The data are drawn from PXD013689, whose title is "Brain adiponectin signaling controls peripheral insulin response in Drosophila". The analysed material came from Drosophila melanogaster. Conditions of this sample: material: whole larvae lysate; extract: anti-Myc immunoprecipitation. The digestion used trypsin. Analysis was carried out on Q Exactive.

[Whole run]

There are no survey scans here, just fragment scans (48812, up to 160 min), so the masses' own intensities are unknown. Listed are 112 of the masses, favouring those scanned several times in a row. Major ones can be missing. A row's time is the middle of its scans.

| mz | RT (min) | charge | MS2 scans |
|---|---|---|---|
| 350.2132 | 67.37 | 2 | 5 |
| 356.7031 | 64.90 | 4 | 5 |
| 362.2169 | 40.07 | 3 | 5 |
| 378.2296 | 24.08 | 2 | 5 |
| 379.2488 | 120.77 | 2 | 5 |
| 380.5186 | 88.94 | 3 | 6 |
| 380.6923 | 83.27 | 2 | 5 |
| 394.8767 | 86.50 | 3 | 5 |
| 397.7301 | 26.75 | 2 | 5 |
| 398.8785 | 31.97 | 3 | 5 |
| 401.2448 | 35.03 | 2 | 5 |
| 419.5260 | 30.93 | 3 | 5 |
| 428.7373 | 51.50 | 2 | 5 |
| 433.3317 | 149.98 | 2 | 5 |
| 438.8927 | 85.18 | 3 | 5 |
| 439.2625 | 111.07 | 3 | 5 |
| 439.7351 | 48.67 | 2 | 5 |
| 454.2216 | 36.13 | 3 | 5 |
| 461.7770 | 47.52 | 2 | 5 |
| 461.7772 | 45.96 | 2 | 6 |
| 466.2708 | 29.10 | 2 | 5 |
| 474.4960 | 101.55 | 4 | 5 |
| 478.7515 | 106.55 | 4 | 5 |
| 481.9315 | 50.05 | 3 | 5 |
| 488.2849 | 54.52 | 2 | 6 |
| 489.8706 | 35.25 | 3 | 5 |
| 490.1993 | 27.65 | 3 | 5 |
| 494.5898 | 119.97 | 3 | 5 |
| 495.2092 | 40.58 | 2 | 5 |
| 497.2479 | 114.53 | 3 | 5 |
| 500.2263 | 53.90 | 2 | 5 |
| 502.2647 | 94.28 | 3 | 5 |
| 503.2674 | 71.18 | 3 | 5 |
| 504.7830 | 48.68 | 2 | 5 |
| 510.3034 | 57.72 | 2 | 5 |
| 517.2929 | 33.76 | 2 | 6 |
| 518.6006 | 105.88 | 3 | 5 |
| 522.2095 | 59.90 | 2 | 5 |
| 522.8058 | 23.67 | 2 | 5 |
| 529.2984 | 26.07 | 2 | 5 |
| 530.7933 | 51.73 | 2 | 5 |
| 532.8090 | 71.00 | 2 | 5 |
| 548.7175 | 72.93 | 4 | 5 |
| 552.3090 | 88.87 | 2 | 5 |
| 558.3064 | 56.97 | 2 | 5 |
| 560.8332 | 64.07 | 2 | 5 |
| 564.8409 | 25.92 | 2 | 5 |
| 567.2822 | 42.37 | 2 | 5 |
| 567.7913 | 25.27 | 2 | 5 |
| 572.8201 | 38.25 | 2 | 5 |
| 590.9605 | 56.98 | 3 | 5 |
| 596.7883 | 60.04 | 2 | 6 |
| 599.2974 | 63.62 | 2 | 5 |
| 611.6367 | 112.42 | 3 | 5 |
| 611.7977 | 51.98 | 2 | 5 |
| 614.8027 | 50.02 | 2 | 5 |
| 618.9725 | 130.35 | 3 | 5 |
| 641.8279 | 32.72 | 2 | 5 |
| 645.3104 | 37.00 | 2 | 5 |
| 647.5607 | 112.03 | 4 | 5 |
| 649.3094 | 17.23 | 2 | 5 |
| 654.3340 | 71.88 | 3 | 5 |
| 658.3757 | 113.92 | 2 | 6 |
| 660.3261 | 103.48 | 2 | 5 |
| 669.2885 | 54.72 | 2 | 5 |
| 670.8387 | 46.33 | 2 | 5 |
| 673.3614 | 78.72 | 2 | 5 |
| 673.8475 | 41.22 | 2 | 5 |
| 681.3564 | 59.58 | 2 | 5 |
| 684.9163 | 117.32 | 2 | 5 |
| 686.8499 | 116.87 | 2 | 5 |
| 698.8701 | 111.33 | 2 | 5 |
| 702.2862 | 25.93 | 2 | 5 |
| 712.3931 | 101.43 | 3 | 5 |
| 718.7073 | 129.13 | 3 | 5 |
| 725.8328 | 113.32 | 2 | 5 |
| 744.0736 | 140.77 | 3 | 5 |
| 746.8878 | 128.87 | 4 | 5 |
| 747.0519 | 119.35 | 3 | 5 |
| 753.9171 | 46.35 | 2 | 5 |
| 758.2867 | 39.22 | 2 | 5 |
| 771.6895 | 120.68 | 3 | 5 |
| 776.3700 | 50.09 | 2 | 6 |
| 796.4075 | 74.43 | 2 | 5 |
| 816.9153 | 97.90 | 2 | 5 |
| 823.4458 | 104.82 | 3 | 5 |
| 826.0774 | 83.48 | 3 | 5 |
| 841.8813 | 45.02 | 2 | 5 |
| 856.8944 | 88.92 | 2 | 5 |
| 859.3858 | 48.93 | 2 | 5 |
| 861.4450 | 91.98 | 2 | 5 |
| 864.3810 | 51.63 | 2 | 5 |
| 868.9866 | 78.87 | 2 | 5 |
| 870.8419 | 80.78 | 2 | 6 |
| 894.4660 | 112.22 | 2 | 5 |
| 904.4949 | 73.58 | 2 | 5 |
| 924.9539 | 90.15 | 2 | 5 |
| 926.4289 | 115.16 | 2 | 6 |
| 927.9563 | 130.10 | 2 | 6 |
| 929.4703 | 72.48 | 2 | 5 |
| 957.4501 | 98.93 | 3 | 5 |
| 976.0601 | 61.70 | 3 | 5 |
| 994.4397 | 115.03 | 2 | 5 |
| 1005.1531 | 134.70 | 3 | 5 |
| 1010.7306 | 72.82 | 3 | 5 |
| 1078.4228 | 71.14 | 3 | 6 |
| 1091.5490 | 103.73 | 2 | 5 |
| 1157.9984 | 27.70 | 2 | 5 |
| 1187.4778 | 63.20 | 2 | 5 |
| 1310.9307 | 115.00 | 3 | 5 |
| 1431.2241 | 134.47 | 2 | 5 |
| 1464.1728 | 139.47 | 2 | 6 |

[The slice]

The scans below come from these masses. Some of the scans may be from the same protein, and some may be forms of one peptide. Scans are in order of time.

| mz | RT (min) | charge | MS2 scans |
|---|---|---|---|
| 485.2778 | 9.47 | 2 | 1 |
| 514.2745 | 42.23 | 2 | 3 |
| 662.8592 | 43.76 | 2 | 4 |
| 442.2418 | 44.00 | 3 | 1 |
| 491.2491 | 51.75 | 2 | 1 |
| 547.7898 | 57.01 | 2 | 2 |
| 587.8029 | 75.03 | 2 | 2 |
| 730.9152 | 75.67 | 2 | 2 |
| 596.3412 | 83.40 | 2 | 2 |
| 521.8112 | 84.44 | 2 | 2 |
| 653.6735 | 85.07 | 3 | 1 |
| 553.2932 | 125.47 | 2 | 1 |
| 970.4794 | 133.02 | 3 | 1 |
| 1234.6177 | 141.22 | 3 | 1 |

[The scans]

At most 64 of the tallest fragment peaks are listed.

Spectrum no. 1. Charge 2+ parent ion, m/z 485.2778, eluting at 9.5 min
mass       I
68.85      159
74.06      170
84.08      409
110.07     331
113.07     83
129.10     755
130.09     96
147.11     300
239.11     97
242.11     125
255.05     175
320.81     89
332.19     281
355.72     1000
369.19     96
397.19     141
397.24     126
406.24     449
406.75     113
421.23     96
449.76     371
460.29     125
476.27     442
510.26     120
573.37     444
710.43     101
Matches:
1. ASTHLKGGAK 99%
Source protein: Glyceraldehyde-3-phosphate dehydrogenase 2 (Gapdh2, P07487) (or a close relative)
Assigned peaks:
74.06,T immonium
84.08,K-NH3 immonium
110.07,H immonium
129.10,y1-H2O
130.09,y1-NH3
147.11,y1
239.11,int TH
242.11,b3-H2O
332.19,y4
355.72,y7²⁺
369.19,a4
397.19,b4
397.24,y8-H2O²⁺
406.24,y8²⁺
449.76,y9²⁺
460.29,y5
476.27,p-H2O²⁺
510.26,b5
573.37,y6
710.43,y7

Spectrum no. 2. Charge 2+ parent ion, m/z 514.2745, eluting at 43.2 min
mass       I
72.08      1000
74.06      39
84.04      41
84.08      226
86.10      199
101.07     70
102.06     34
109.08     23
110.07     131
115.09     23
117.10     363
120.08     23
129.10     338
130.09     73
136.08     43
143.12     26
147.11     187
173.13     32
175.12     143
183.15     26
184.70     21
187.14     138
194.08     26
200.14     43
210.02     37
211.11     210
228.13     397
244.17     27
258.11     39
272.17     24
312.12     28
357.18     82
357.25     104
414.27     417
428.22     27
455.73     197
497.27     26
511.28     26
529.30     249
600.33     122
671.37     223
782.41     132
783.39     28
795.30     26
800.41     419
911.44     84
Matches:
1. VQEAAN(deam)GPLK 99%
Source protein: Glyceraldehyde-3-phosphate dehydrogenase 2 (Gapdh2, P07487)
Assigned peaks:
72.08,V immonium
84.04,E-H2O immonium
84.08,K-NH3 immonium
86.10,L/I immonium
101.07,Q immonium
102.06,E immonium
129.10,y1-H2O
130.09,y1-NH3
147.11,y1
200.14,a2
211.11,b2-NH3
228.13,b2
258.11,int QE
357.18,b3
357.25,y3
414.27,y4
428.22,b4
455.73,y9-H2O²⁺
529.30,y5
600.33,y6
671.37,y7
782.41,y8-H2O
783.39,y8-NH3
800.41,y8
911.44,y9-NH3

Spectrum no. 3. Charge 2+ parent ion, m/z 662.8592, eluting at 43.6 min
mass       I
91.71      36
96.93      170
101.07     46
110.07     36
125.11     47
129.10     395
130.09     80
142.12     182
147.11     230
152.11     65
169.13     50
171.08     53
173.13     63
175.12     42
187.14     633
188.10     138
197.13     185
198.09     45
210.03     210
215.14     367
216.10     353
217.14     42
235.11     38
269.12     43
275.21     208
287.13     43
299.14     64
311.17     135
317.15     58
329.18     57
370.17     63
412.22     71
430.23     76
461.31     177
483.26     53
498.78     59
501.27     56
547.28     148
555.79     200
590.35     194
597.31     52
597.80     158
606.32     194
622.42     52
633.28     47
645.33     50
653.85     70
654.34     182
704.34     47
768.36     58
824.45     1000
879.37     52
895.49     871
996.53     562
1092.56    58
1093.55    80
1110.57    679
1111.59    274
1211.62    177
Matches:
1. LTNTAYAQ(deam)SVKK 99%
Source protein: Large ribosomal subunit protein mL46 (mRpL46, Q9W086)
Assigned peaks:
129.10,y1-H2O
130.09,y1-NH3
147.11,y1
187.14,a2
188.10,int TN-CO
197.13,b2-H2O
198.09,int TN-H2O
215.14,b2
216.10,int TN
235.11,int AY
269.12,int NTA-H2O
275.21,y2
287.13,int NTA
299.14,int TNT-H2O
311.17,b3-H2O
317.15,int TNT
329.18,b3
412.22,b4-H2O
430.23,b4
461.31,y4
483.26,b5-H2O
498.78,y9²⁺
501.27,b5
547.28,y10-NH3²⁺
555.79,y10²⁺
590.35,y5
597.31,y11-H2O²⁺
597.80,y11-NH3²⁺
606.32,y11²⁺
653.85,p-H2O²⁺
654.34,p-NH3²⁺
824.45,y7
895.49,y8
996.53,y9
1092.56,y10-H2O
1093.55,y10-NH3
1110.57,y10
1211.62,y11

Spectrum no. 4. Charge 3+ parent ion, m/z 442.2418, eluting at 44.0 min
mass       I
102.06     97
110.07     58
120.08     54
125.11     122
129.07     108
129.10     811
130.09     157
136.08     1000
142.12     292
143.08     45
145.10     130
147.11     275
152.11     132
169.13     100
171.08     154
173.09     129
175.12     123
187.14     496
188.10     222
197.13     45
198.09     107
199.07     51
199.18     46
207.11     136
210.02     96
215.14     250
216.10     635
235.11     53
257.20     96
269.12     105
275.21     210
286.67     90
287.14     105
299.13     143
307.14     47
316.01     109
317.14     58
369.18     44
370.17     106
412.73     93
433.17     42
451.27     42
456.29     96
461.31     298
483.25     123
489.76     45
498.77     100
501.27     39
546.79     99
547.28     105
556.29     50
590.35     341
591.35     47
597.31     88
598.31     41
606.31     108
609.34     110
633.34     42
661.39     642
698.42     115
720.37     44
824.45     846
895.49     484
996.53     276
Same neutral mass as scan 3, in a different charge state and at about the same time. The peaks in common include scan 3's y2, y4, y5, y7, y8, y9, y9²⁺ and y11²⁺.
Matches:
1. LTNTAYAQ(deam)SVKK 99%
Source protein: Large ribosomal subunit protein mL46 (mRpL46, Q9W086)
Assigned peaks:
129.10,y1-H2O
130.09,y1-NH3
136.08,Y immonium
145.10,int TA-CO
147.11,y1
173.09,int TA
187.14,a2
188.10,int TN-CO
197.13,b2-H2O
198.09,int TN-H2O
207.11,int AY-CO
215.14,b2
216.10,int TN
235.11,int AY
257.20,y2-H2O
269.12,int NTA-H2O
275.21,y2
286.67,y5-H2O²⁺
287.14,int NTA
299.13,int TNT-H2O
317.14,int TNT
412.73,y7²⁺
461.31,y4
483.25,b5-H2O
489.76,y9-H2O²⁺
498.77,y9²⁺
501.27,b5
546.79,y10-H2O²⁺
547.28,y10-NH3²⁺
590.35,y5
597.31,y11-H2O²⁺
606.31,y11²⁺
661.39,y6
824.45,y7
895.49,y8
996.53,y9

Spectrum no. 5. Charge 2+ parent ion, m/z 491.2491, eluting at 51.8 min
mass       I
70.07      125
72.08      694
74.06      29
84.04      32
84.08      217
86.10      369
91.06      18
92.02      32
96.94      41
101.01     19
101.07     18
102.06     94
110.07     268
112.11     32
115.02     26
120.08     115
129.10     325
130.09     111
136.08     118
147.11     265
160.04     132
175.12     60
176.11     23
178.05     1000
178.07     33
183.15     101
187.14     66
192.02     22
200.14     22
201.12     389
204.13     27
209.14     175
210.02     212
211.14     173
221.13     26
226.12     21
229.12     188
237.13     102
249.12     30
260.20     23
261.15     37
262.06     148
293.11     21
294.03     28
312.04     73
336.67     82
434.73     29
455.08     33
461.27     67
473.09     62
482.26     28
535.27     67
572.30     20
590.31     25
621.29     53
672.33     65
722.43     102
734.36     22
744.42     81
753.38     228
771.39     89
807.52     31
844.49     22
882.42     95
Matches:
1. VEYENSLK 99%
Source protein: Large ribosomal subunit protein mL46 (mRpL46, Q9W086)
Assigned peaks:
72.08,V immonium
84.04,E-H2O immonium
84.08,K-NH3 immonium
86.10,L/I immonium
102.06,E immonium
129.10,y1-H2O
130.09,y1-NH3
136.08,Y immonium
147.11,y1
201.12,a2
229.12,b2
260.20,y2
461.27,y4
572.30,y5-H2O
590.31,y5
753.38,y6
882.42,y7

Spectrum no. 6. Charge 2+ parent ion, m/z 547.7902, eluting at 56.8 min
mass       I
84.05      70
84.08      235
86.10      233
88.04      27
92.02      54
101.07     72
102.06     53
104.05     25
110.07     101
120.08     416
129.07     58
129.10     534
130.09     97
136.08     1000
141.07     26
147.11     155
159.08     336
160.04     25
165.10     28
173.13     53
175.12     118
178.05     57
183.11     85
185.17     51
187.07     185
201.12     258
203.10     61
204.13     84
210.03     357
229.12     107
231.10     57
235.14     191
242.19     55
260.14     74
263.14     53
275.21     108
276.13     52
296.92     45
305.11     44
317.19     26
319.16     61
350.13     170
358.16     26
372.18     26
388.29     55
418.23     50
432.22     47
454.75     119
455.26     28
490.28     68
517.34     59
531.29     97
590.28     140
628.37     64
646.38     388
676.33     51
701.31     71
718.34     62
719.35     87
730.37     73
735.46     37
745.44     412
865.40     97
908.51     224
Matches:
1. DAYVEELKK 99%
Source protein: Large ribosomal subunit protein mL46 (mRpL46, Q9W086)
Assigned peaks:
84.05,E-H2O immonium
84.08,K-NH3 immonium
86.10,L/I immonium
88.04,a1
102.06,E immonium
129.10,y1-H2O
130.09,y1-NH3
136.08,Y immonium
147.11,y1
159.08,a2
187.07,b2
201.12,int VE-CO
229.12,int VE
235.14,int YV-CO
242.19,int LK
263.14,int YV
275.21,y2
350.13,b3
358.16,int VEE
372.18,int EEL
388.29,y3
454.75,y7²⁺
490.28,y8²⁺
517.34,y4
628.37,y5-H2O
646.38,y5
745.44,y6
908.51,y7

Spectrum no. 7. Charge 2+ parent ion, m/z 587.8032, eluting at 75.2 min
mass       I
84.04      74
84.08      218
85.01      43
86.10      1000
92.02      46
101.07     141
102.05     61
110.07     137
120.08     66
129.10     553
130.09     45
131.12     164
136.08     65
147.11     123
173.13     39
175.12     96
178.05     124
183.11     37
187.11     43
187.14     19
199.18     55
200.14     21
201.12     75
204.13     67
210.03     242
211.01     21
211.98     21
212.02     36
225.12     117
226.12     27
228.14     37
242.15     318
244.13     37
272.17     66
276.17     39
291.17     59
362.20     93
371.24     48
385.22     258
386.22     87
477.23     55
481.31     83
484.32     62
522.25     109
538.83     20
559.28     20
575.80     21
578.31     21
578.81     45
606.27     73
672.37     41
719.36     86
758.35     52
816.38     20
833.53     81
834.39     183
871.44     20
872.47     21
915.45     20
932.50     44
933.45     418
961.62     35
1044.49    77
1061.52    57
Matches:
1. IQVDLEDAGSK 98%
Source protein: Large ribosomal subunit protein mL46 (mRpL46, Q9W086)
Assigned peaks:
84.04,E-H2O immonium
84.08,K-NH3 immonium
86.10,L/I immonium
101.07,Q immonium
102.05,E immonium
129.10,y1-H2O
130.09,y1-NH3
147.11,y1
200.14,int QV-CO
225.12,b2-NH3
228.14,int QV
242.15,b2
291.17,y3
362.20,y4
477.23,y5
522.25,y10-H2O²⁺
606.27,y6
719.36,y7
816.38,y8-H2O
834.39,y8
915.45,y9-H2O
933.45,y9
1044.49,y10-NH3
1061.52,y10

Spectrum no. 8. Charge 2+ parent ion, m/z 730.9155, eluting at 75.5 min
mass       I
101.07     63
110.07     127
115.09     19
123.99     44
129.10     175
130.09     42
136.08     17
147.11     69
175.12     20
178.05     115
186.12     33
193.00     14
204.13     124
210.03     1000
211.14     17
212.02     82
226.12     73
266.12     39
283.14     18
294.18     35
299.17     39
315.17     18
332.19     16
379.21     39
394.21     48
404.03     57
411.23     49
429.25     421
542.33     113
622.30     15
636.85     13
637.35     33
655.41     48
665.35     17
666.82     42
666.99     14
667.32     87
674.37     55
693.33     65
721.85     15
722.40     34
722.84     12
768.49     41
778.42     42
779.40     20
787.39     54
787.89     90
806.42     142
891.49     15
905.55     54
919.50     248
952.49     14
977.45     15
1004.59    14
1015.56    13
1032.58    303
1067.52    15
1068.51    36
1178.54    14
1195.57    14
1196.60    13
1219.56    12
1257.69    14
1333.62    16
Matches:
1. LGQQEHLILPQGK 99%
Source protein: Large ribosomal subunit protein mL46 (mRpL46, Q9W086)
Assigned peaks:
101.07,Q immonium
110.07,H immonium
129.10,y1-H2O
130.09,y1-NH3
147.11,y1
186.12,y2-H2O
204.13,y2
211.14,int LP
226.12,int PQ
283.14,int PQG
299.17,b3
315.17,y3-NH3
332.19,y3
411.23,y4-H2O
429.25,y4
542.33,y5
636.85,y11-H2O²⁺
637.35,y11-NH3²⁺
655.41,y6
674.37,y12²⁺
693.33,b6
722.40,p-NH3²⁺
768.49,y7
778.42,a7
806.42,b7
905.55,y8
919.50,b8
1004.59,a9
1015.56,b9-NH3
1032.58,b9
1257.69,b11

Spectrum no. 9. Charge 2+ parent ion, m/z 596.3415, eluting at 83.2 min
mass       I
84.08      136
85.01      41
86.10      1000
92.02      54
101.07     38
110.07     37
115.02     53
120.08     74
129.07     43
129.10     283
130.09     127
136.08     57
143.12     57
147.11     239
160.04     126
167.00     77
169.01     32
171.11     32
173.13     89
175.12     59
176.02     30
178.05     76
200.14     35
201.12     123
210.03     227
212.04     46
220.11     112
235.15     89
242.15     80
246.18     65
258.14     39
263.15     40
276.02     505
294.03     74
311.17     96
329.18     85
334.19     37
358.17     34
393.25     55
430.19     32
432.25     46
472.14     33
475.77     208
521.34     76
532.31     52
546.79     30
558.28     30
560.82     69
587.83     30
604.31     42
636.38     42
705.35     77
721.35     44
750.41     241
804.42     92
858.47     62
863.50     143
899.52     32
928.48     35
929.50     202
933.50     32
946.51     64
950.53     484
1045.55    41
Matches:
1. AGISLNDKFVK 99%
Source protein: Glyceraldehyde-3-phosphate dehydrogenase 2 (Gapdh2, P07487) (or a close relative)
Assigned peaks:
84.08,K-NH3 immonium
86.10,L/I immonium
101.07,a2
120.08,F immonium
129.07,b2
129.10,y1-H2O
130.09,y1-NH3
143.12,int GI-CO
147.11,y1
171.11,int GI
173.13,int IS-CO
201.12,int IS
242.15,b3
246.18,y2
258.14,int GIS
311.17,b4-H2O
329.18,b4
358.17,int NDK
393.25,y3
430.19,int SLND
432.25,y7²⁺
475.77,y8²⁺
521.34,y4
532.31,y9²⁺
560.82,y10²⁺
587.83,p-NH3²⁺
750.41,y6
863.50,y7
928.48,b9-H2O
933.50,y8-NH3
946.51,b9
950.53,y8

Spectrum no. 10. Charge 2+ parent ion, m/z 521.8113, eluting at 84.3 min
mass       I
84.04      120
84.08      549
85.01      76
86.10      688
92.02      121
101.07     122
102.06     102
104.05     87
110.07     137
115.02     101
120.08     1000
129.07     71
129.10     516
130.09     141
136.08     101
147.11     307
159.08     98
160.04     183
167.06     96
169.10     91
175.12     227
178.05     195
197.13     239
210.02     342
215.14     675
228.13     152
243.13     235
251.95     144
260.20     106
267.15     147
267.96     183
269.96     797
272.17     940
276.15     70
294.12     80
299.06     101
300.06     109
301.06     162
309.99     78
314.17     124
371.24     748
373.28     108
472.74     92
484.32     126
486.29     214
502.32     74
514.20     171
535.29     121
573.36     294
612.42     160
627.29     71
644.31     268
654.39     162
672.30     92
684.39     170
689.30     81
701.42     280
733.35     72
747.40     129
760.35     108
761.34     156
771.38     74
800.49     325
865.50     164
Matches:
1. EIVQAELIK 99%
Source protein: Large ribosomal subunit protein mL46 (mRpL46, Q9W086)
Assigned peaks:
84.04,E-H2O immonium
84.08,K-NH3 immonium
86.10,L/I immonium
101.07,Q immonium
102.06,a1
129.10,y1-H2O
130.09,y1-NH3
147.11,y1
215.14,a2
243.13,b2
260.20,y2
314.17,int AEL
373.28,y3
502.32,y4
573.36,y5
684.39,y6-NH3
701.42,y6
800.49,y7

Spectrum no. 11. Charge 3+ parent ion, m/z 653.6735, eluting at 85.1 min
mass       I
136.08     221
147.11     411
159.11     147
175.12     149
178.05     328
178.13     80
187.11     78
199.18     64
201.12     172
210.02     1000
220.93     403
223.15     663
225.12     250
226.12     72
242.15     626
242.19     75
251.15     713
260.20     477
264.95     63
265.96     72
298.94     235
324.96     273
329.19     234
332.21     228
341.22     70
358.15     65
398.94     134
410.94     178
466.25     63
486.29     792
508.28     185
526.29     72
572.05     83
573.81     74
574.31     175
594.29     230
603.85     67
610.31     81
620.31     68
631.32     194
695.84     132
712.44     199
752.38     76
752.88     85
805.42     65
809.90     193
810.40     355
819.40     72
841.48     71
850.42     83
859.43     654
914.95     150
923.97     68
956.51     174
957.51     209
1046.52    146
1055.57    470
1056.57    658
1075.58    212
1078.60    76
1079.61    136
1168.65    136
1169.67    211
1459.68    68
Against scan 7, this peptide measures about 784.41 Da heavier. The peaks in common include scan 7's b2 and y1. Shifted by that mass: that scan's y3 to 1075.58 (y10 here).
Matches:
1. IQVDLEDAGSKQTAQDLK 99%
Source protein: Large ribosomal subunit protein mL46 (mRpL46, Q9W086)
Assigned peaks:
147.11,y1
225.12,b2-NH3
242.15,b2
242.19,y2-H2O
260.20,y2
341.22,b3
573.81,y11²⁺
574.31,y5
631.32,y12²⁺
695.84,y13²⁺
752.38,y14²⁺
752.88,y14²⁺+i
809.90,y15²⁺
810.40,y15²⁺+i
859.43,y16²⁺
914.95,y17-NH3²⁺
1075.58,y10
Likely co-fragmented peptide: HLVDEPQNLIK, 2+, precursor 653.36. Ions: b2 251.15, b5 594.29, y6 712.44, b7 819.40, y7 841.48, y8 956.51, b9 1046.52, y9 1055.57, y10 1168.65

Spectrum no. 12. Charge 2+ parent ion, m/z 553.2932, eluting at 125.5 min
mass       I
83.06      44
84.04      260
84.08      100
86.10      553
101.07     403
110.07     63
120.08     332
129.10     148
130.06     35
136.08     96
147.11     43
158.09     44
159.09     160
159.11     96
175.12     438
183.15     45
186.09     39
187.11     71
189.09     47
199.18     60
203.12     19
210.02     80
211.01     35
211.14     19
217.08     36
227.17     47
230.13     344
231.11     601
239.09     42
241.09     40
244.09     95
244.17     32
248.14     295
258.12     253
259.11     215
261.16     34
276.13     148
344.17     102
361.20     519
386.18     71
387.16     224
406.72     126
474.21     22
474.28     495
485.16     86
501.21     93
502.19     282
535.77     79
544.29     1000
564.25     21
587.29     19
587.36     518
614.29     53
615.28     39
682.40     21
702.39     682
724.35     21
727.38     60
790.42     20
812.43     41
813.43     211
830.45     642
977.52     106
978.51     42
Matches:
1. QFQDLLWR 99%
Source protein: Large ribosomal subunit protein mL46 (mRpL46, Q9W086)
Assigned peaks:
84.04,Q-NH3 immonium
86.10,L/I immonium
101.07,a1
120.08,F immonium
158.09,y1-NH3
159.09,W immonium
175.12,y1
199.18,int LL-CO
227.17,int LL
244.09,int QD
248.14,a2
258.12,b2-H2O
259.11,b2-NH3
276.13,b2
344.17,y2-NH3
361.20,y2
386.18,b3-H2O
387.16,b3-NH3
406.72,y6-H2O²⁺
474.28,y3
501.21,b4-H2O
502.19,b4-NH3
544.29,p-H2O²⁺
587.36,y4
614.29,b5-H2O
615.28,b5-NH3
702.39,y5
727.38,b6-H2O
813.43,y6-NH3
830.45,y6
977.52,y7

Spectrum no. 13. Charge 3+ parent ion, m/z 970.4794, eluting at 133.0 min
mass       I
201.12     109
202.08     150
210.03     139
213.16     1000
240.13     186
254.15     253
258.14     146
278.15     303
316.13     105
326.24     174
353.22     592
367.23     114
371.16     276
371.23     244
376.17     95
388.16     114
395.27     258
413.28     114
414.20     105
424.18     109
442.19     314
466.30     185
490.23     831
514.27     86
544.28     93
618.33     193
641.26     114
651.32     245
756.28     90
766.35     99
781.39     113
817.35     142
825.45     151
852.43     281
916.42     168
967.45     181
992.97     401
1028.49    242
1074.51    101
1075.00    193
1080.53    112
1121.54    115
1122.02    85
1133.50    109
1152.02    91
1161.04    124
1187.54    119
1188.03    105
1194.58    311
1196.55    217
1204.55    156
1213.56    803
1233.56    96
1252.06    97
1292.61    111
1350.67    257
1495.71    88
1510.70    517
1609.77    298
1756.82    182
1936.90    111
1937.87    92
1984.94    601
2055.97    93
Matches:
1. VIISAPSADAPMFVC(cam)GVNLDAYKPDMK 99%
Source protein: Glyceraldehyde-3-phosphate dehydrogenase 2 (Gapdh2, P07487)
Assigned peaks:
201.12,int IS
213.16,b2
278.15,y2
326.24,b3
371.16,int PSAD
376.17,int PMF
395.27,b4-H2O
413.28,b4
414.20,int NLDA
442.19,int PSADA
466.30,b5-H2O
490.23,y4
618.33,y5
781.39,y6
852.43,y7
967.45,y8
992.97,y17²⁺
1028.49,y18²⁺
1080.53,y9
1194.58,y10
1204.55,y22-H2O²⁺
1213.56,y22²⁺
1292.61,y24²⁺
1350.67,y12
1510.70,y13
1609.77,y14
1756.82,y15
1984.94,y17
2055.97,y18

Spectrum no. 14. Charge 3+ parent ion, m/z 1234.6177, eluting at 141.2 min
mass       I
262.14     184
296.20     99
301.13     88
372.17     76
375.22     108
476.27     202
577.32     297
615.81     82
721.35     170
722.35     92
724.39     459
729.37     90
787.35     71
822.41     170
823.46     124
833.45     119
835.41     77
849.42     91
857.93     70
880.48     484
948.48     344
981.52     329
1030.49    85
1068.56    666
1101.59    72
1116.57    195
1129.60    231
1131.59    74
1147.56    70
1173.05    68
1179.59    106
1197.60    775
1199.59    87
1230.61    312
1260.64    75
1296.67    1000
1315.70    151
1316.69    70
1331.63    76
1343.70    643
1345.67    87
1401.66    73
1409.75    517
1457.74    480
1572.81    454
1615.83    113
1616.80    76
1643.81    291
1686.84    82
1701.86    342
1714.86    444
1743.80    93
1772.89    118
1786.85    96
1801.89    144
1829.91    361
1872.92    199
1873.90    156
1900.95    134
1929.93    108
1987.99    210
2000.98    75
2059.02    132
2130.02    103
Matches:
1. ITVFSERDPANINWASAGAEYIVESTGVFTTIDK 99%
Source protein: Glyceraldehyde-3-phosphate dehydrogenase 2 (Gapdh2, P07487)
Assigned peaks:
262.14,y2
296.20,b3-H2O
301.13,int NW
372.17,int NWA
375.22,y3
476.27,y4
577.32,y5
615.81,b11²⁺
724.39,y6
729.37,b13²⁺
822.41,b14²⁺
823.46,y7
833.45,b7
849.42,b15-NH3²⁺
857.93,b15²⁺
880.48,y8
948.48,b8
981.52,y9
1068.56,y10
1116.57,b10
1179.59,y11-H2O
1197.60,y11
1230.61,b11
1296.67,y12
1315.70,a12
1343.70,b12
1409.75,y13
1457.74,b13
1572.81,y14
1643.81,b14
1701.86,y15
1714.86,b15
1772.89,y16
1801.89,b16
1829.91,y17
1872.92,b17
1900.95,y18
1929.93,b18
1987.99,y19
2000.98,b19
2059.02,y20
2130.02,b20

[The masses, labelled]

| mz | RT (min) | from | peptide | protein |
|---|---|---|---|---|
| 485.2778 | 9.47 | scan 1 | ASTHLKGGAK | Gapdh2 (or a close relative) |
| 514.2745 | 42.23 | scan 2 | VQEAAN(deam)GPLK | Gapdh2 |
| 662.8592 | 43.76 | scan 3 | LTNTAYAQ(deam)SVKK | mRpL46 |
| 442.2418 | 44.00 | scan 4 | LTNTAYAQ(deam)SVKK | mRpL46 |
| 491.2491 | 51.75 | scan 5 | VEYENSLK | mRpL46 |
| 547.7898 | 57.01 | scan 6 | DAYVEELKK | mRpL46 |
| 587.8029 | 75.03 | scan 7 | IQVDLEDAGSK | mRpL46 |
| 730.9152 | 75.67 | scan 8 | LGQQEHLILPQGK | mRpL46 |
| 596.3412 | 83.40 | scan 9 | AGISLNDKFVK | Gapdh2 (or a close relative) |
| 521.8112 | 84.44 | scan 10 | EIVQAELIK | mRpL46 |
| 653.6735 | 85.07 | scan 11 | IQVDLEDAGSKQTAQDLK | mRpL46 |
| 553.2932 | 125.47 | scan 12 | QFQDLLWR | mRpL46 |
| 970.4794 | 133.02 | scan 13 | VIISAPSADAPMFVC(cam)GVNLDAYKPDMK | Gapdh2 |
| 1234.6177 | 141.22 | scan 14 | ITVFSERDPANINWASAGAEYIVESTGVFTTIDK | Gapdh2 |

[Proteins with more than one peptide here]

- Scans 1, 2, 9, 13 and 14: 5 peptides of Glyceraldehyde-3-phosphate dehydrogenase 2 (Gapdh2, P07487). These scans cover residues 71-114, 116-142, 259-268 and 296-306 of its 332 residues. 2 of the peptides could also come from a close relative.
- Scans 3, 4, 5, 6, 7, 8, 10, 11 and 12: 8 peptides of Large ribosomal subunit protein mL46 (mRpL46, Q9W086). These scans cover residues 50-65, 75-83, 87-113, 148-160 and 244-255 of its 258 residues.